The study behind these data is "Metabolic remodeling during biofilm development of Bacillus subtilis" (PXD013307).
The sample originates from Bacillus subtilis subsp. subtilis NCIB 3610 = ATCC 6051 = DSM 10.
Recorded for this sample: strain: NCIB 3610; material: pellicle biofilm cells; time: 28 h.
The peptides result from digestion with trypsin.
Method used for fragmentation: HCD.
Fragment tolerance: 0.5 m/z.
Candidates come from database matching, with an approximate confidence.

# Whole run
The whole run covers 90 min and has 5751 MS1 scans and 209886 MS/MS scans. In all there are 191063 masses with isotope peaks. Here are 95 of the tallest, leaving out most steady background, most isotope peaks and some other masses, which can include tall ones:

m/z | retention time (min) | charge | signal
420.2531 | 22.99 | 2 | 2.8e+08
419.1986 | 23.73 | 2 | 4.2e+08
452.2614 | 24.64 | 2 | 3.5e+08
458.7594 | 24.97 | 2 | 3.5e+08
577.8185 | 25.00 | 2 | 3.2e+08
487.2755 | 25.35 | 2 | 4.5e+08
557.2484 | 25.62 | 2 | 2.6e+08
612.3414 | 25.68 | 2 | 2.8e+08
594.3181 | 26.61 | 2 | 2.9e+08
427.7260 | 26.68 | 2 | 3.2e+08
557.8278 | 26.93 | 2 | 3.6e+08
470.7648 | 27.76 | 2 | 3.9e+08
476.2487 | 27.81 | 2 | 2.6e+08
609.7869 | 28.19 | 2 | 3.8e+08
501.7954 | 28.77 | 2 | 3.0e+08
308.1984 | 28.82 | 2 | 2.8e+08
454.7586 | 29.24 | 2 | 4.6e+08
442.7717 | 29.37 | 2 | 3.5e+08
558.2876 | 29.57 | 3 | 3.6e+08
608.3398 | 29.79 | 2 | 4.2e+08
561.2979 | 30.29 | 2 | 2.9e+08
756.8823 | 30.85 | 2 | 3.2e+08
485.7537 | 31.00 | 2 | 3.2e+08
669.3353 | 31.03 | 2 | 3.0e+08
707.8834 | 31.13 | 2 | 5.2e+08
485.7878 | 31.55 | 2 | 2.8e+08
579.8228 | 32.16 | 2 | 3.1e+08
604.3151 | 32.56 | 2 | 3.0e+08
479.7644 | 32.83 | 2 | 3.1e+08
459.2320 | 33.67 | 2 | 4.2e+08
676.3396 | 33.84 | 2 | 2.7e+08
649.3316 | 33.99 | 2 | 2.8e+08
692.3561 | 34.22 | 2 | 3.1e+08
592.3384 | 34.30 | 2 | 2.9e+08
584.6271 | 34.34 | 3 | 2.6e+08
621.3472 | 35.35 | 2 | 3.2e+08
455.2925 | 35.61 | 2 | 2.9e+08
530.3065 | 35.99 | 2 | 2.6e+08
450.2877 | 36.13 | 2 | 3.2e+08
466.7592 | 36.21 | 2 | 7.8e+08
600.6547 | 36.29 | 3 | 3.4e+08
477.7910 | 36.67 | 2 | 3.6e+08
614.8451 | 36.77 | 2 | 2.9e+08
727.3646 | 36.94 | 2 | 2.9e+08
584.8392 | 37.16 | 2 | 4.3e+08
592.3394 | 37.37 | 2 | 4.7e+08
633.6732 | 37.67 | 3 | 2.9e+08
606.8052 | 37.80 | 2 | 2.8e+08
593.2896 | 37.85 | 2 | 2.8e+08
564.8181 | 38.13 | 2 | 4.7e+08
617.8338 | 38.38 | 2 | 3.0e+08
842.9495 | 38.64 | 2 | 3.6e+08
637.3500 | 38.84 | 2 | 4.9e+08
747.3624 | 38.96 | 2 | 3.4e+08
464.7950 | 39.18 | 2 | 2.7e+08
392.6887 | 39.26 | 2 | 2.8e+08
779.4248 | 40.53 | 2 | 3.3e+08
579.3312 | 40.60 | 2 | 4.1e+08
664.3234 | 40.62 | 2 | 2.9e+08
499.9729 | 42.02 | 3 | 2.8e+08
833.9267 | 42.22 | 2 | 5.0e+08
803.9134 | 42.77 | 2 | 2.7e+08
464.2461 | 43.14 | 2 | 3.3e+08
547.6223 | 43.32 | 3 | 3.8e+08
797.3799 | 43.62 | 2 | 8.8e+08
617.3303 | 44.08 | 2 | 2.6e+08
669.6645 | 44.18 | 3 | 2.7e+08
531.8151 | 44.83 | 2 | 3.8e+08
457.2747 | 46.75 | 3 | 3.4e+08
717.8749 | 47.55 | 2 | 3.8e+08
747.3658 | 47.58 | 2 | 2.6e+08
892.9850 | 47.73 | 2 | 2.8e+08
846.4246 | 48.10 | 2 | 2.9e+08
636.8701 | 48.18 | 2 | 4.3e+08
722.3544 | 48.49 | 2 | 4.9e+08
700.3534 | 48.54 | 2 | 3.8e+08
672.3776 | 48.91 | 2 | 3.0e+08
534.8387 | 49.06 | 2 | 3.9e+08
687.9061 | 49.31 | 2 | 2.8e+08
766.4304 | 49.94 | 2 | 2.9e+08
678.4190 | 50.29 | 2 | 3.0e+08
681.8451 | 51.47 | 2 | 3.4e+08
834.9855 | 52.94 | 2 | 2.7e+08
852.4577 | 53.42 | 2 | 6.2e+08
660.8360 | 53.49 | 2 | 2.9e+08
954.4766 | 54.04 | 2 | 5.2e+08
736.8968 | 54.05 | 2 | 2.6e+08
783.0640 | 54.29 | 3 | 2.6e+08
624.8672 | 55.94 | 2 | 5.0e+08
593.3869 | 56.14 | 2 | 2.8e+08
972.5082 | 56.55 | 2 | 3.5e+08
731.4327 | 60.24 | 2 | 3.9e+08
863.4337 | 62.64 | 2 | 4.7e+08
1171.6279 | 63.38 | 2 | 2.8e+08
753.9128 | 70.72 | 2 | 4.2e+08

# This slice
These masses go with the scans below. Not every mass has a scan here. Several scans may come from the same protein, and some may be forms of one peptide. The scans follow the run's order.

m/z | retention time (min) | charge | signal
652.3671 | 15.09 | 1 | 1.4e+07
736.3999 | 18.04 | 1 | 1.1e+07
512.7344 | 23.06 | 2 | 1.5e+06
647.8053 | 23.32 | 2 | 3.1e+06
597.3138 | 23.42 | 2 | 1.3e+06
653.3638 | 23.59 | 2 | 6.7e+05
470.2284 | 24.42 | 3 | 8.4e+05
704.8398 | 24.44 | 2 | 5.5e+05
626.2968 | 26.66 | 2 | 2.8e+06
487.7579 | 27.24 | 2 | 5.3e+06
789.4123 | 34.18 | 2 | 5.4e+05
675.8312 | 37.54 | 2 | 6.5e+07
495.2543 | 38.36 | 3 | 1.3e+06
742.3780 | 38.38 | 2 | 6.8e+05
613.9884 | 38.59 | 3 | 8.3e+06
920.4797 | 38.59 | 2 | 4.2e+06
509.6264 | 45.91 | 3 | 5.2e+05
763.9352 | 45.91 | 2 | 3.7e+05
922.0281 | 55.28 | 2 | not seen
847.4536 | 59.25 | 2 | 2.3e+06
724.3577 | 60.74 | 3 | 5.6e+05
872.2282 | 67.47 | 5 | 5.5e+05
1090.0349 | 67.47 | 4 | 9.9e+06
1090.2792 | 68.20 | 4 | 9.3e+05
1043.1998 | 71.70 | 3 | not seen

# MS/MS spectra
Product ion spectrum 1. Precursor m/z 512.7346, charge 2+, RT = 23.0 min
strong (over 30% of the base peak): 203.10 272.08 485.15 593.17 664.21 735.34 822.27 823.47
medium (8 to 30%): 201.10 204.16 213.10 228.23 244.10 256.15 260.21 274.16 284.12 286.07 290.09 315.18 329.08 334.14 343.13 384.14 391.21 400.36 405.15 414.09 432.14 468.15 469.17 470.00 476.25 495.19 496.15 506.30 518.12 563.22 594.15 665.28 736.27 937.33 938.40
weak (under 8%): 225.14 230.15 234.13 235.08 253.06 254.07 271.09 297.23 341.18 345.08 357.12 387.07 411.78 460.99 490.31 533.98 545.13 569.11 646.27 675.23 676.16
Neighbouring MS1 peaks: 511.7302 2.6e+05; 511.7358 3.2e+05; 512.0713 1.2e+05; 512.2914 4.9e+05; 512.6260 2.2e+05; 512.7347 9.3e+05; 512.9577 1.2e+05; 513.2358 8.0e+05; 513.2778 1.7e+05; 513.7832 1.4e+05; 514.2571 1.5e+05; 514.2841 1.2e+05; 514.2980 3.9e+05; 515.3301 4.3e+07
Match: SDSAASDMIK
Reliability: 0.99
Protein: Probable 2,4-dienoyl-CoA reductase [(2E)-enoyl-CoA-producing] (fadH, O34717)
Peaks accounted for: 664.21 y6+; 822.27 y8+; 203.10 b2+; 593.17 y5+; 735.34 y7+; 272.08 b3-H2O+; 823.47 y8+ 13C; 290.09 b3+; 665.28 y6+ 13C; 343.13 b4-H2O+; 260.21 y2+; 937.33 y9+; 391.21 y3+; 469.17 y9++; 506.30 y4+; 414.09 b5-H2O+; 594.15 y5+ 13C; 736.27 y7+ 13C; 432.14 b5+; 297.23 y5++; 646.27 y6-H2O+; 411.78 y8++

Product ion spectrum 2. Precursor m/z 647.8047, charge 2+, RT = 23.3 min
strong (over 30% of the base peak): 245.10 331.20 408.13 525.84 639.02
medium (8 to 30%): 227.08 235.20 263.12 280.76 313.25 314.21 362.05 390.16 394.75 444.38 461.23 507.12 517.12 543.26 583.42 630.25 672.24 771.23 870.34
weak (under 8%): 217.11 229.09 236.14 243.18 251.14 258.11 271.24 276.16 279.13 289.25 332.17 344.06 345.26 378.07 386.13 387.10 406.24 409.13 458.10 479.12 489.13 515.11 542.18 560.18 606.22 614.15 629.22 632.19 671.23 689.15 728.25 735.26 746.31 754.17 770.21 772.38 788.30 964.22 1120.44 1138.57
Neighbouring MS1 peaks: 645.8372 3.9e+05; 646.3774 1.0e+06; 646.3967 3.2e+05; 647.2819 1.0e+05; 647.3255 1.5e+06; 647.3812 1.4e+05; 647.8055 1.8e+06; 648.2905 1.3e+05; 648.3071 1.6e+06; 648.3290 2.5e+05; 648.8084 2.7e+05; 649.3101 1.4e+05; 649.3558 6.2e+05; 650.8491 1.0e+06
Match: EDYVVENDRR
Reliability: 0.99
Protein: 2,3,4,5-tetrahydropyridine-2,6-dicarboxylate N-acetyltransferase (dapH, O34981)
Peaks accounted for: 525.84 y8++; 331.20 y2+; 639.02 precursor-H2O++; 245.10 b2+; 408.13 b3+; 771.23 y6-NH3+; 672.24 y5-NH3+; 583.42 y9++; 507.12 b4+; 390.16 b3-H2O+; 313.25 y2-H2O+; 227.08 b2-H2O+; 394.75 y6++; 444.38 y7++; 543.26 y4-NH3+; 870.34 y7-NH3+; 489.13 b4-H2O+; 772.38 y6-NH3+ 13C; 788.30 y6+; 560.18 y4+; 479.12 a4+; 217.11 a2+; 606.22 b5+; 345.26 y5++; 542.18 y4-H2O+; 735.26 b6+; 964.22 b8+; 409.13 b3+ 13C; 671.23 y5-H2O+; 1120.44 b9+

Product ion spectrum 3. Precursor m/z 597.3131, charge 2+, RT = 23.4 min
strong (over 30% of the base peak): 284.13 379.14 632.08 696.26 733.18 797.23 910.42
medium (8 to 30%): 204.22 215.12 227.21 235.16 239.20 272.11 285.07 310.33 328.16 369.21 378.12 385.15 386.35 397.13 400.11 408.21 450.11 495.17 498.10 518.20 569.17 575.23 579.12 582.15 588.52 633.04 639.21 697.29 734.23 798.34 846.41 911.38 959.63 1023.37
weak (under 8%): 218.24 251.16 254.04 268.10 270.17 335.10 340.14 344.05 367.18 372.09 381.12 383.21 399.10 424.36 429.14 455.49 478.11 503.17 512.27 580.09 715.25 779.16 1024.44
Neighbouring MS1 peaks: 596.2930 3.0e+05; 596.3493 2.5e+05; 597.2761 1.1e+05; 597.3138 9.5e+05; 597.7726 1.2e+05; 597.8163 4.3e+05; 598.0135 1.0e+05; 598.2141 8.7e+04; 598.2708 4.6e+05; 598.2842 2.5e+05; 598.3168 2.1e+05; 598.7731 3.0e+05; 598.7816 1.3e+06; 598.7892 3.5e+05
Match: AVIITGGSSGM[+15.9949]GK
Reliability: 0.99
Protein: Probable 2,4-dienoyl-CoA reductase [(2E)-enoyl-CoA-producing] (fadH, O34717)
Peaks accounted for: 797.23 y9+; 284.13 b3+; 696.26 y8+; 910.42 y10+; 379.14 b4-H2O+; 798.34 y9+ 13C; 397.13 b4+; 639.21 y7+; 911.38 y10+ 13C; 495.17 y5+; 1023.37 y11+; 408.21 y4+; 697.29 y8+ 13C; 582.15 y6+; 369.21 a4+; 588.52 precursor-H2O++; 204.22 y2+; 399.10 y9++; 1024.44 y11+ 13C; 478.11 y5-NH3+; 512.27 y11++; 503.17 y11-H2O++

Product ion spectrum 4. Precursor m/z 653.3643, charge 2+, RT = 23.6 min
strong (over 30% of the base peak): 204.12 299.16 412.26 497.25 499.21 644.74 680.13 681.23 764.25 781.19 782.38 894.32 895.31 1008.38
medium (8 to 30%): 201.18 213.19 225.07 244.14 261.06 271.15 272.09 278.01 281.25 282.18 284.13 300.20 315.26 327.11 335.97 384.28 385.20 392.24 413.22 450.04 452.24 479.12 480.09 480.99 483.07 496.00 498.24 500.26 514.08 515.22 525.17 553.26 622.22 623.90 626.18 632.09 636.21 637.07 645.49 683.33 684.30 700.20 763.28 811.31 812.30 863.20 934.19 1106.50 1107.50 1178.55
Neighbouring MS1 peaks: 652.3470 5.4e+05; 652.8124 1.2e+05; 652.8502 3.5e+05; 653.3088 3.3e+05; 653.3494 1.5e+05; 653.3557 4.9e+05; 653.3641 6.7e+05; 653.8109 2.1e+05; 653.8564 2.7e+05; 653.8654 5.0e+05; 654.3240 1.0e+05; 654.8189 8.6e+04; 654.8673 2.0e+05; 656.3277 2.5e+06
Match: KAVIITGGSSGMGK
Reliability: 0.99
Protein: Probable 2,4-dienoyl-CoA reductase [(2E)-enoyl-CoA-producing] (fadH, O34717)
Peaks accounted for: 781.19 y9+; 299.16 b3+; 204.12 y2+; 412.26 b4+; 680.13 y8+; 497.25 a5+; 894.32 y10+; 644.74 precursor-H2O++; 479.12 y5+; 525.17 b5+; 683.33 b7+; 763.28 y9-H2O+; 384.28 a4+; 626.18 b6+; 392.24 y4+; 1106.50 y12+; 271.15 a3+

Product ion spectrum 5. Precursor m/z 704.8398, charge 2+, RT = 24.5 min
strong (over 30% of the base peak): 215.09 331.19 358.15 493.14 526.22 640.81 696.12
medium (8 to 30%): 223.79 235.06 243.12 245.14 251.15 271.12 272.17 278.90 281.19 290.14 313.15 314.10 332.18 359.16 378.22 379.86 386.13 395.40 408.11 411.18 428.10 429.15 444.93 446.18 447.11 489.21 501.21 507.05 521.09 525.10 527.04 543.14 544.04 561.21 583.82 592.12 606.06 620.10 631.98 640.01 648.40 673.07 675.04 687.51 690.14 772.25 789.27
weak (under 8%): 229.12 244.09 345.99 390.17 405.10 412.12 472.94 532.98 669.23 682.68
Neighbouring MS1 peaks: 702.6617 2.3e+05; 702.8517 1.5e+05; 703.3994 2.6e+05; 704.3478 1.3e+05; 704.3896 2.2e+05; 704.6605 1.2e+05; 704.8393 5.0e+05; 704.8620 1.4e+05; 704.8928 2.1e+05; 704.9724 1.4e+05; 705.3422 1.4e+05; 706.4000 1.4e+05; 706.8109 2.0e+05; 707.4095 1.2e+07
Against scan 2, the neutral mass is about 114.07 Da heavier. Recurring here: scan 2's y2+, y8++ and y9++.
Match: IEDYVVEN[+0.9840]DRR
Reliability: 0.98
Protein: 2,3,4,5-tetrahydropyridine-2,6-dicarboxylate N-acetyltransferase (dapH, O34981)
Peaks accounted for: 331.19 y2+; 696.12 precursor-H2O++; 358.15 b3+; 526.22 y8++; 215.09 a2+; 493.14 a4+; 561.21 y4+; 446.18 y3+; 583.82 y9++; 243.12 b2+; 395.40 y6++; 313.15 y2-H2O+; 521.09 b4+; 444.93 y7++; 648.40 y10++; 359.16 b3+ 13C; 789.27 y6+; 690.14 y5+; 447.11 y3+ 13C

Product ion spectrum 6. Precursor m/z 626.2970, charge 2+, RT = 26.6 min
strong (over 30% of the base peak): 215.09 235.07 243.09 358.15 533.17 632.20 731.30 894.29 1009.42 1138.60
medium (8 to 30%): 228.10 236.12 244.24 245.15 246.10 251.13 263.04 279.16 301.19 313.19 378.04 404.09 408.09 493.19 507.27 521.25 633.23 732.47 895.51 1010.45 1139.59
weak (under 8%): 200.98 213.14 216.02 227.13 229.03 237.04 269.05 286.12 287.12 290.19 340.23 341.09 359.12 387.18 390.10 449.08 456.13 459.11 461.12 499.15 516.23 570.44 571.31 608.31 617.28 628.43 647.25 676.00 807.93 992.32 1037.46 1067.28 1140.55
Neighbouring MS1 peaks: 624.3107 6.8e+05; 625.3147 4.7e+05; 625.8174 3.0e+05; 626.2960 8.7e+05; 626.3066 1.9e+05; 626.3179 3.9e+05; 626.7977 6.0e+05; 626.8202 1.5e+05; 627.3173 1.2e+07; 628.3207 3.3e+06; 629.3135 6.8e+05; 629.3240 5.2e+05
Compared with scan 5, the neutral mass is about 157.09 Da lighter. The peaks in common include that scan's b2+, b3+ and b4+. Shifted by that mass: scan 5's y4+ to 404.09 (y3+ here), y5+ to 533.17 (y4+ here), y6+ to 632.20 (y5+ here).
Match: IEDYVVENDR
Reliability: 0.99
Protein: 2,3,4,5-tetrahydropyridine-2,6-dicarboxylate N-acetyltransferase (dapH, O34981)
Peaks accounted for: 632.20 y5+; 1009.42 y8+; 215.09 a2+; 731.30 y6+; 358.15 b3+; 894.29 y7+; 243.09 b2+; 533.17 y4+; 1138.60 y9+; 1010.45 y8+ 13C; 404.09 y3+; 633.23 y5+ 13C; 493.19 a4+; 732.47 y6+ 13C; 521.25 b4+; 1139.59 y9+ 13C; 341.09 b3-NH3+; 387.18 y3-NH3+; 340.23 b3-H2O+; 290.19 y2+; 359.12 b3+ 13C; 992.32 y8-NH3+; 617.28 precursor-H2O++; 516.23 y4-NH3+

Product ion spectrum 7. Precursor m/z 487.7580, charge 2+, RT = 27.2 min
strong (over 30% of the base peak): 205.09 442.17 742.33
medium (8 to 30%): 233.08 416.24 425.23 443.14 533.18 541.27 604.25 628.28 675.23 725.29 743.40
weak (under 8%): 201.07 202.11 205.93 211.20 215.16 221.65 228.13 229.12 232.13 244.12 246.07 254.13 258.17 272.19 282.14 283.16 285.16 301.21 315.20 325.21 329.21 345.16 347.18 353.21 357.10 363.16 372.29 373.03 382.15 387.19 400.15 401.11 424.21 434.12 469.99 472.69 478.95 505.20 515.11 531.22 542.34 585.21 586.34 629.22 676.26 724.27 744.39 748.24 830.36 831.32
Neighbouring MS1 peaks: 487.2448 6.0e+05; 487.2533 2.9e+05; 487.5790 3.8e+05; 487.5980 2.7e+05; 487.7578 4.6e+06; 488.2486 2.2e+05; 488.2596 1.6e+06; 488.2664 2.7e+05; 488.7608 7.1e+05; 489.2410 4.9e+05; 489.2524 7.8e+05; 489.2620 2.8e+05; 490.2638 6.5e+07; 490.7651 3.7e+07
Match: TMNSVPLGR
Reliability: 0.99
Protein: Probable 2,4-dienoyl-CoA reductase [(2E)-enoyl-CoA-producing] (fadH, O34717)
Peaks accounted for: 442.17 y4+; 742.33 y7+; 205.09 a2+; 628.28 y6+; 233.08 b2+; 416.24 b4-H2O+; 443.14 y4+ 13C; 541.27 y5+; 425.23 y4-NH3+; 725.29 b7-H2O+ or y7-NH3+; 533.18 b5+; 629.22 y6+ 13C; 347.18 b3+; 434.12 b4+; 232.13 y2+; 542.34 y5+ 13C; 345.16 y3+; 505.20 a5+; 515.11 b5-H2O+

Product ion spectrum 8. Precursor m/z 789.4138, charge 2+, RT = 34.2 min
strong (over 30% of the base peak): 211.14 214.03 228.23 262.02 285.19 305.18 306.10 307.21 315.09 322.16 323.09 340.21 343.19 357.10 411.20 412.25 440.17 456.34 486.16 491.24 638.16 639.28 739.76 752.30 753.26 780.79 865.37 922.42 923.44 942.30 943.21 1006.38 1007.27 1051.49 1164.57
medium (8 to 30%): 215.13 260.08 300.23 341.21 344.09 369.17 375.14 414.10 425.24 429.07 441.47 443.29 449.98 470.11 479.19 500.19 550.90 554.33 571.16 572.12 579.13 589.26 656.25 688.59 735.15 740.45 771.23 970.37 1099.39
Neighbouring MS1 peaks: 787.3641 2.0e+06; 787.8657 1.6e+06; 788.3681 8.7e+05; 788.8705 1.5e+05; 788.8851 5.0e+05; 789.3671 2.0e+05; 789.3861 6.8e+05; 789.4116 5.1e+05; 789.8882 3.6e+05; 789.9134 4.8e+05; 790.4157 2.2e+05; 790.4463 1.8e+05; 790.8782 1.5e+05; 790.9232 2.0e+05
Match: VKGELEGINFGESAK
Reliability: 0.99
Protein: 2,3,4,5-tetrahydropyridine-2,6-dicarboxylate N-acetyltransferase (dapH, O34981)
Peaks accounted for: 305.18 y3+; 1051.49 y10+; 922.42 y9+; 491.24 y5+; 752.30 y7+; 228.23 b2+; 638.16 y6+; 211.14 b2-NH3+; 753.26 y7+ 13C; 865.37 y8+; 1164.57 y11+; 285.19 b3+; 739.76 y14++; 923.44 y9+ 13C; 414.10 b4+; 656.25 b6+

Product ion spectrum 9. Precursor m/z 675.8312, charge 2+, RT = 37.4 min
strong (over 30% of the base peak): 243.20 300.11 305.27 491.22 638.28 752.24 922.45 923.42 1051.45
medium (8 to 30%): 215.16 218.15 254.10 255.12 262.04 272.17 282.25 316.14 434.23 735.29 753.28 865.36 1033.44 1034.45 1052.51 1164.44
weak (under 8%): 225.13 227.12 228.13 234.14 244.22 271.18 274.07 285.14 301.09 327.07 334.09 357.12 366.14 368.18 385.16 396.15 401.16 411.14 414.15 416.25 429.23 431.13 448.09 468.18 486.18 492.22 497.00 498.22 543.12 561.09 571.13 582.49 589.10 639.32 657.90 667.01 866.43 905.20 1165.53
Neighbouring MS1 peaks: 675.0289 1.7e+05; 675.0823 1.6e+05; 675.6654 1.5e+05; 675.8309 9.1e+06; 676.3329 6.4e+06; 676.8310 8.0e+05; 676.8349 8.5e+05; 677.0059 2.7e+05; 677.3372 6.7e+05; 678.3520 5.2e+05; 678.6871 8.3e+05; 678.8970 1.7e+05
Compared with scan 8, this peptide measures about 227.17 Da lighter. Shared peaks include that scan's y3+, y5+, y6+, y7+, y8+, y9+, y10+ and y11+. Moved by the same mass: that scan's b6+ to 429.23 (b4+ here).
Match: GELEGINFGESAK
Reliability: 0.99
Protein: 2,3,4,5-tetrahydropyridine-2,6-dicarboxylate N-acetyltransferase (dapH, O34981)
Peaks accounted for: 922.45 y9+; 752.24 y7+; 300.11 b3+; 1051.45 y10+; 491.22 y5+; 923.42 y9+ 13C; 305.27 y3+; 638.28 y6+; 1052.51 y10+ 13C; 753.28 y7+ 13C; 865.36 y8+; 735.29 y7-NH3+; 1033.44 y10-H2O+; 1164.44 y11+; 434.23 y4+; 282.25 b3-H2O+; 218.15 y2+; 272.17 a3+; 639.32 y6+ 13C; 1165.53 y11+ 13C; 492.22 y5+ 13C; 401.16 a4+; 416.25 y4-H2O+; 486.18 b5+; 429.23 b4+; 411.14 b4-H2O+; 866.43 y8+ 13C; 468.18 b5-H2O+

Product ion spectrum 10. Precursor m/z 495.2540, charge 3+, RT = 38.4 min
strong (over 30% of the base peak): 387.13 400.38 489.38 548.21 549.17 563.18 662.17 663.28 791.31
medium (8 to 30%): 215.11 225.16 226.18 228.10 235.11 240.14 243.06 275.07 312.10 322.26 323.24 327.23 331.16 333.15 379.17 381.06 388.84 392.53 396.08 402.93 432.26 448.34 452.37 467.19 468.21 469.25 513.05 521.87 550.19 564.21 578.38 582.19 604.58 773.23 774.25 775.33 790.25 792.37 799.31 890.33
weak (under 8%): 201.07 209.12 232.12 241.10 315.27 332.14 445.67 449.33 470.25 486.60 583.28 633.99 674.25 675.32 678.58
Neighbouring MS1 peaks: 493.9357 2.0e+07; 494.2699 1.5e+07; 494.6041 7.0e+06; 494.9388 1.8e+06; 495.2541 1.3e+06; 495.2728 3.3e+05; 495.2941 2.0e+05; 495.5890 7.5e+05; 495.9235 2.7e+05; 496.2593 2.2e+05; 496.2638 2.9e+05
Match: QAELGWHVMVTGR
Reliability: 0.99
Protein: Probable 2,4-dienoyl-CoA reductase [(2E)-enoyl-CoA-producing] (fadH, O34717)
Peaks accounted for: 662.17 y6+; 489.38 precursor-H2O+++; 563.18 y5+; 400.38 y7++; 521.87 y9++; 578.38 y10++; 432.26 y4+; 799.31 y7+; 564.21 y5+ 13C; 312.10 b3-NH3+; 333.15 y3+; 232.12 y2+; 678.58 y12++

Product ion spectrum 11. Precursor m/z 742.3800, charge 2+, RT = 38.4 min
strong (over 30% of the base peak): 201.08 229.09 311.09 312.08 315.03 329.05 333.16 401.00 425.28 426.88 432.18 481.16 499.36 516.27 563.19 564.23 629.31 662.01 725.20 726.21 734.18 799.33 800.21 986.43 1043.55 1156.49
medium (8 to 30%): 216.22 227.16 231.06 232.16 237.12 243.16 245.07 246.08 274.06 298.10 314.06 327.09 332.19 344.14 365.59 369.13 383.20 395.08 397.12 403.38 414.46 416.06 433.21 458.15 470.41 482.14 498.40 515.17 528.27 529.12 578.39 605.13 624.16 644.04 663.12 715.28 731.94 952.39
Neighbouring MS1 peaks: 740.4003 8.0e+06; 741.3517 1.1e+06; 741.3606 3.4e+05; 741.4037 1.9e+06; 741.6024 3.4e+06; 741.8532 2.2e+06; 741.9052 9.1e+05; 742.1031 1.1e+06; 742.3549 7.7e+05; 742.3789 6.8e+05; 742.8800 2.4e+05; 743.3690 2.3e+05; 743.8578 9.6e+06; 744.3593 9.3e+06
Same neutral mass as scan 10, at another charge and at about the same time. Recurring here: scan 10's y2+, y3+, y4+, y5+, y7+ and y10++.
Match: QAELGWHVMVTGR
Reliability: 0.99
Protein: Probable 2,4-dienoyl-CoA reductase [(2E)-enoyl-CoA-producing] (fadH, O34717)
Peaks accounted for: 563.19 y5+; 333.16 y3+; 329.05 b3+; 312.08 b3-NH3+; 481.16 b5-H2O+; 311.09 b3-H2O+; 799.33 y7+; 432.18 y4+; 232.16 y2+; 578.39 y10++

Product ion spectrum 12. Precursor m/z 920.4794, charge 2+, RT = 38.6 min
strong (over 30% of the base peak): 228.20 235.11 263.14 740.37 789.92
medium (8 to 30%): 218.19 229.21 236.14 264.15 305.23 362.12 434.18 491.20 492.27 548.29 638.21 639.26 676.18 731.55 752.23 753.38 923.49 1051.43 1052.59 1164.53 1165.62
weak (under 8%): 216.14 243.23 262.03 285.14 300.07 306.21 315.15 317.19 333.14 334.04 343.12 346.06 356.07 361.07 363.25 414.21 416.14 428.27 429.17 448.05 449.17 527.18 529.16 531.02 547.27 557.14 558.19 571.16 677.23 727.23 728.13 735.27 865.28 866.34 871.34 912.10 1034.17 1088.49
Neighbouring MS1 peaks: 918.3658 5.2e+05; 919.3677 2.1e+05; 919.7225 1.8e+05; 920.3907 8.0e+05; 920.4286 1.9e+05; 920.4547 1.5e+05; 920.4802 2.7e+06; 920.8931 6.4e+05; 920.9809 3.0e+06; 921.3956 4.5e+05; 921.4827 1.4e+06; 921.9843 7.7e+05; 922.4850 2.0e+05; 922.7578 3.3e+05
Relative to scan 8, the neutral mass is about 262.13 Da heavier. Shared peaks include scan 8's y3+, y5+, y6+, y7+, y8+, y10+ and y11+. Moved by the same mass: scan 8's b3+ to 547.27 (b5+ here), b4+ to 676.18 (b6+ here).
Match: VYVKGELEGINFGESAK
Reliability: 0.99
Protein: 2,3,4,5-tetrahydropyridine-2,6-dicarboxylate N-acetyltransferase (dapH, O34981)
Peaks accounted for: 263.14 b2+; 235.11 a2+; 740.37 y14++; 305.23 y3+; 491.20 y5+; 638.21 y6+; 752.23 y7+; 362.12 b3+; 1164.53 y11+; 1051.43 y10+; 639.26 y6+ 13C; 218.19 y2+; 434.18 y4+; 492.27 y5+ 13C; 676.18 b6+; 547.27 b5+; 1088.49 b10+; 363.25 b3+ 13C; 865.28 y8+; 735.27 y7-NH3+; 416.14 y4-H2O+; 529.16 b5-H2O+

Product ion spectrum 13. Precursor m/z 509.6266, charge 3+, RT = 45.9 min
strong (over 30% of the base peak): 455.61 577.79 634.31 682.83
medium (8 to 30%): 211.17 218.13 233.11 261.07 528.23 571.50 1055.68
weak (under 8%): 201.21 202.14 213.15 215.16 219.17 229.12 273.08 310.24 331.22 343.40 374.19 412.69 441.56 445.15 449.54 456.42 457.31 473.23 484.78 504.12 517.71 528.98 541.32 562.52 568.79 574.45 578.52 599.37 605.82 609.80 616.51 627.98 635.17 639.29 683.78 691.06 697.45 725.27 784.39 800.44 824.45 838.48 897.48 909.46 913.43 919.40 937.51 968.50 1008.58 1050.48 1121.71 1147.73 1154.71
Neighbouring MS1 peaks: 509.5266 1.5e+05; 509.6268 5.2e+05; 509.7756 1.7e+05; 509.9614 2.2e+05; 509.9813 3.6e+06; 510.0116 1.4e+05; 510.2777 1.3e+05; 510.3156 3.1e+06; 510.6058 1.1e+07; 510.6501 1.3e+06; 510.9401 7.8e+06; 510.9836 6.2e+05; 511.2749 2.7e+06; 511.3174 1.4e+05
Match: NSAIPMLDLK[+70.0419]NIK
Reliability: 0.85
Protein: 2,3,4,5-tetrahydropyridine-2,6-dicarboxylate N-acetyltransferase (dapH, O34981)
Peaks accounted for: 577.79 b10++; 634.31 b11++; 571.50 y9++; 374.19 y3+; 800.44 y6+; 627.98 y10++; 273.08 b3+; 202.14 b2+; 691.06 b12++; 913.43 y7+

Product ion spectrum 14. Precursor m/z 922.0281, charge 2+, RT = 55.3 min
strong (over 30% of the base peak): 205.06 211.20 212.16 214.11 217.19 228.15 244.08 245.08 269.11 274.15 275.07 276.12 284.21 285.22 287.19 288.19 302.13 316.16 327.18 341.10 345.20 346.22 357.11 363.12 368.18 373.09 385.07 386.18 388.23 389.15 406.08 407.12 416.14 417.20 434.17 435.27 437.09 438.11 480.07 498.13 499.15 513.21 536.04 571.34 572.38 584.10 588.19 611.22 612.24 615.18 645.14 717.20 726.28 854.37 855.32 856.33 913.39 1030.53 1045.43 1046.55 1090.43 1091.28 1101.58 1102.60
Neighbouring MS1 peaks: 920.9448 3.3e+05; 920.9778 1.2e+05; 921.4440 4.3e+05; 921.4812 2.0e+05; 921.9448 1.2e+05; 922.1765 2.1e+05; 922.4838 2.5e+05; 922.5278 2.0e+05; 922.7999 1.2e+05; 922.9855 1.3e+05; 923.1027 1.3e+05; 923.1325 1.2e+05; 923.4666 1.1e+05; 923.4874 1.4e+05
Match: no reliable match

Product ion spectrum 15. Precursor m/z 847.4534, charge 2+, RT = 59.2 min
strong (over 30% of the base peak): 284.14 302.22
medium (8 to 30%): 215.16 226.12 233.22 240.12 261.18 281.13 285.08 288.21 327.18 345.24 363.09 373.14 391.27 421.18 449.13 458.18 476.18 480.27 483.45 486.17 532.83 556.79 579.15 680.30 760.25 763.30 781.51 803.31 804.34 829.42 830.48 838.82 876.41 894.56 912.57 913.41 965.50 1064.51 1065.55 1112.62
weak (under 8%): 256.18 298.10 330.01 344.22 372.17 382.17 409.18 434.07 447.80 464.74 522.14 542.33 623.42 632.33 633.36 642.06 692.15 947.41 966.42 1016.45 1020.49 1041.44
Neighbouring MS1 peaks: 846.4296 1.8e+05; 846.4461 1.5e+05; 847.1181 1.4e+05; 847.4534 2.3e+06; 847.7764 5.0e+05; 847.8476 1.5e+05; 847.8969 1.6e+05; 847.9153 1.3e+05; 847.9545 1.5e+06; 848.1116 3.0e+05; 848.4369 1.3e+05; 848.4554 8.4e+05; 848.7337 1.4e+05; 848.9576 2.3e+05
Match: MEKKAVIITGGSSGMGK
Reliability: 0.45
Protein: Probable 2,4-dienoyl-CoA reductase [(2E)-enoyl-CoA-producing] (fadH, O34717), if the peptide is right
Peaks accounted for: 894.56 y10+; 781.51 y9+; 233.22 a2+; 391.27 y9++; 680.30 y8+; 876.41 y10-H2O+; 763.30 y9-H2O+; 261.18 b2+; 838.82 precursor-H2O++; 623.42 y7+; 447.80 y10++; 372.17 b3-NH3+

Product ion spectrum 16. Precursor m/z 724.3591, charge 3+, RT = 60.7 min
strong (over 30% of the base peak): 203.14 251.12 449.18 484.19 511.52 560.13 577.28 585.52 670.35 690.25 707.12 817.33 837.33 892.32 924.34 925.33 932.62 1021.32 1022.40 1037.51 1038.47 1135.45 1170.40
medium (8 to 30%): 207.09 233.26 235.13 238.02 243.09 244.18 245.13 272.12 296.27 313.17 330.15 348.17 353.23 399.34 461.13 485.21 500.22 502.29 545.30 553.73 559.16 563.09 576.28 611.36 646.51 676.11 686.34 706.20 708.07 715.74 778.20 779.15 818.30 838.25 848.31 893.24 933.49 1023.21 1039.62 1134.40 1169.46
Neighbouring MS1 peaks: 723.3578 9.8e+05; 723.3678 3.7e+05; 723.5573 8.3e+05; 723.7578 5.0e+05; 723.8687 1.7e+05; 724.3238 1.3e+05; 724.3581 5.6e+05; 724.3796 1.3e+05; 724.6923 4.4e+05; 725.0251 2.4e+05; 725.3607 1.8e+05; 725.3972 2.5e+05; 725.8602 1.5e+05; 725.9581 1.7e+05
Match: MK[+70.0419]MMDANEIISFIQNSTK
Reliability: 0.80
Protein: 2,3,4,5-tetrahydropyridine-2,6-dicarboxylate N-acetyltransferase (dapH, O34981), if the peptide is right
Peaks accounted for: 1021.32 b8+; 924.34 y8+; 1037.51 y9+; 1022.40 b8+ 13C; 690.25 y6+; 577.28 y5+; 707.12 b5+; 892.32 b7+; 449.18 y4+; 837.33 y7+; 1038.47 y9+ 13C; 1134.40 b9+; 708.07 b5+ 13C; 778.20 b6+; 330.15 b2+; 461.13 b3+; 838.25 y7+ 13C; 313.17 b2-NH3+; 576.28 y10++; 893.24 b7+ 13C

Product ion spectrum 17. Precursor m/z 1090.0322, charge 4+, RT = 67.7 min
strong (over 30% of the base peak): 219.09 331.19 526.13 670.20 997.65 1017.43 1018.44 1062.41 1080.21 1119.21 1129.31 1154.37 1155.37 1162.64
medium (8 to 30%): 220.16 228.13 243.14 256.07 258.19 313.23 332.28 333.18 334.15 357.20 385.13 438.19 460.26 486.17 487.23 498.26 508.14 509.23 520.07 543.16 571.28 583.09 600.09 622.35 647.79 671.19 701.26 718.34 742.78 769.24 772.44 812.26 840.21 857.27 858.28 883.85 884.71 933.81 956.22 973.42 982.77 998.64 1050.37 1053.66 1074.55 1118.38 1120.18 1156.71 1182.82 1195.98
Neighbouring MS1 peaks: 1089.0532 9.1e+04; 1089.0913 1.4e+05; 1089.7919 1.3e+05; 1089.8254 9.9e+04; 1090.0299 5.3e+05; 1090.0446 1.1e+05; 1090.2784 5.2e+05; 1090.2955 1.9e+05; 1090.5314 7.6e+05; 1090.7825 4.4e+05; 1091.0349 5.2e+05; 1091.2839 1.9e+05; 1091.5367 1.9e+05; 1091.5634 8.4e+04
Match: AFINGNTGVVFGEWSEIQTAIEENQSKIEDYVVENDRR
Reliability: 0.90
Protein: 2,3,4,5-tetrahydropyridine-2,6-dicarboxylate N-acetyltransferase (dapH, O34981)
Peaks accounted for: 1129.31 y28+++; 1080.21 y27+++; 219.09 b2+; 1154.37 y19++; 526.13 y8++; 331.19 y2+; 997.65 y16++; 1118.38 b21++ or y18++; 1050.37 y8+; 1182.82 b22++; 647.79 y10++; 718.34 b7+; 883.85 y22+++; 701.26 b7-NH3+; 543.16 y4-NH3+; 973.42 b10+; 313.23 y2-H2O+; 486.17 b5-NH3+

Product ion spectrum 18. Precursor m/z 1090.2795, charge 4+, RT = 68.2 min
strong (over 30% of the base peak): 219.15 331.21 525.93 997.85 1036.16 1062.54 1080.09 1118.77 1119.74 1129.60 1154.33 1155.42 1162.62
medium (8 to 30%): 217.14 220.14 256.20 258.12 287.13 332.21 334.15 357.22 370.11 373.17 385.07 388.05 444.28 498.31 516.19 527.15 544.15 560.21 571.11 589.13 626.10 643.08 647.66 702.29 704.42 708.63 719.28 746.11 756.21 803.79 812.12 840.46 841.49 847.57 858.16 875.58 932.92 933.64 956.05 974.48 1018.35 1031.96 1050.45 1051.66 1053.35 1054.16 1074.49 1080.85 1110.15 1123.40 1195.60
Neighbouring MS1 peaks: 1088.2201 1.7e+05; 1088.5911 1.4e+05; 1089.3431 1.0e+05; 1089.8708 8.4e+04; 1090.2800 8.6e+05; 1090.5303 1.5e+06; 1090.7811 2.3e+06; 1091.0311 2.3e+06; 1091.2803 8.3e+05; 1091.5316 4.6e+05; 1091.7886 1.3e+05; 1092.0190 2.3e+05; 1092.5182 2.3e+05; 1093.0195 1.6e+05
Match: AFIN[+0.9840]GNTGVVFGEWSEIQTAIEENQSKIEDYVVENDRR
Reliability: 0.30
Protein: 2,3,4,5-tetrahydropyridine-2,6-dicarboxylate N-acetyltransferase (dapH, O34981), if the peptide is right
Peaks accounted for: 219.15 b2+; 1118.77 b21++; 1154.33 y19++; 525.93 y8++; 331.21 y2+; 1080.09 y27+++; 1050.45 y8+; 875.58 b9+; 812.12 y13++; 932.92 y15++; 974.48 b10+; 719.28 b7+; 704.42 y11++; 702.29 b7-NH3+; 444.28 y7++; 560.21 y4+

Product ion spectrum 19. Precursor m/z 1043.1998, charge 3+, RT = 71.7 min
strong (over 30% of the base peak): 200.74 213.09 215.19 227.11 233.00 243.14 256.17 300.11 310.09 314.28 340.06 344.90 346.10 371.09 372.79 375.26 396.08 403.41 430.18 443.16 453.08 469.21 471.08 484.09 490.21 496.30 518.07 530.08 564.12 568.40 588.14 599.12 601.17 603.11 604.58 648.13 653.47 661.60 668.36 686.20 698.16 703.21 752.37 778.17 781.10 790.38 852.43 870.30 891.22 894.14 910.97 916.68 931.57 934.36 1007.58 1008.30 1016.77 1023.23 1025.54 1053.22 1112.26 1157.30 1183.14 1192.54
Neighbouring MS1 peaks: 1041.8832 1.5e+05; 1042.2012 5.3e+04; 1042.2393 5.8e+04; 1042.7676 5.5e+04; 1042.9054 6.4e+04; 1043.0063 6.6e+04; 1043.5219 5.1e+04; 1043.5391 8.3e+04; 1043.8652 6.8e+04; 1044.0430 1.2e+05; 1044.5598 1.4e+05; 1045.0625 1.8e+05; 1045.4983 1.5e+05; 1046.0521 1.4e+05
Match: unassigned

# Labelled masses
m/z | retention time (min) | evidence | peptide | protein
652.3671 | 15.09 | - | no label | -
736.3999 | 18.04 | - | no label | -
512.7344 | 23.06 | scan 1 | SDSAASDMIK | fadH
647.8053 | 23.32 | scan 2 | EDYVVENDRR | dapH
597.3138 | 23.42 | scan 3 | AVIITGGSSGM[+15.9949]GK | fadH
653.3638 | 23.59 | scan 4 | KAVIITGGSSGMGK | fadH
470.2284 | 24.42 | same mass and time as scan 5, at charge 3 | IEDYVVEN[+0.9840]DRR | dapH
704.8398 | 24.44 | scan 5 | IEDYVVEN[+0.9840]DRR | dapH
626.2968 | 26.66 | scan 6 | IEDYVVENDR | dapH
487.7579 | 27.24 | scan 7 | TMNSVPLGR | fadH
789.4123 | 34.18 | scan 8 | VKGELEGINFGESAK | dapH
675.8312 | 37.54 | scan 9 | GELEGINFGESAK | dapH
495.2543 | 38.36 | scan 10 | QAELGWHVMVTGR | fadH
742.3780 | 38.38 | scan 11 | QAELGWHVMVTGR | fadH
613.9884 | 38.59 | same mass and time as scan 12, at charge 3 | VYVKGELEGINFGESAK | dapH
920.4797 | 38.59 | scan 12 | VYVKGELEGINFGESAK | dapH
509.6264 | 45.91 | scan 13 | NSAIPMLDLK[+70.0419]NIK | dapH
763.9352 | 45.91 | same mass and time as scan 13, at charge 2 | NSAIPMLDLK[+70.0419]NIK | dapH
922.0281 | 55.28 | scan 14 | no label | -
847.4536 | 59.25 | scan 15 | MEKKAVIITGGSSGMGK (only a guess) | fadH, if the peptide is right
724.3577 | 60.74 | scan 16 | MK[+70.0419]MMDANEIISFIQNSTK (uncertain) | dapH, if the peptide is right
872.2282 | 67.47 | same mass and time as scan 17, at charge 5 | AFINGNTGVVFGEWSEIQTAIEENQSKIEDYVVENDRR | dapH
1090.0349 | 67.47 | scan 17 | AFINGNTGVVFGEWSEIQTAIEENQSKIEDYVVENDRR | dapH
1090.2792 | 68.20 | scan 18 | AFIN[+0.9840]GNTGVVFGEWSEIQTAIEENQSKIEDYVVENDRR (only a guess) | dapH, if the peptide is right
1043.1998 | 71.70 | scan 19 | no label | -

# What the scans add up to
- Scans 1, 3, 4, 7, 10 and 11: 5 peptides of Probable 2,4-dienoyl-CoA reductase [(2E)-enoyl-CoA-producing] (fadH, O34717). These scans cover residues 4-17, 23-35, 63-72 and 206-214 of its 254 residues. Scan 15 may belong here too.
- Scans 2, 5, 6, 8, 9, 12, 13 and 17: 8 peptides of 2,3,4,5-tetrahydropyridine-2,6-dicarboxylate N-acetyltransferase (dapH, O34981). These scans cover residues 24-91 of its 236 residues. Scans 16 and 18 may belong here too.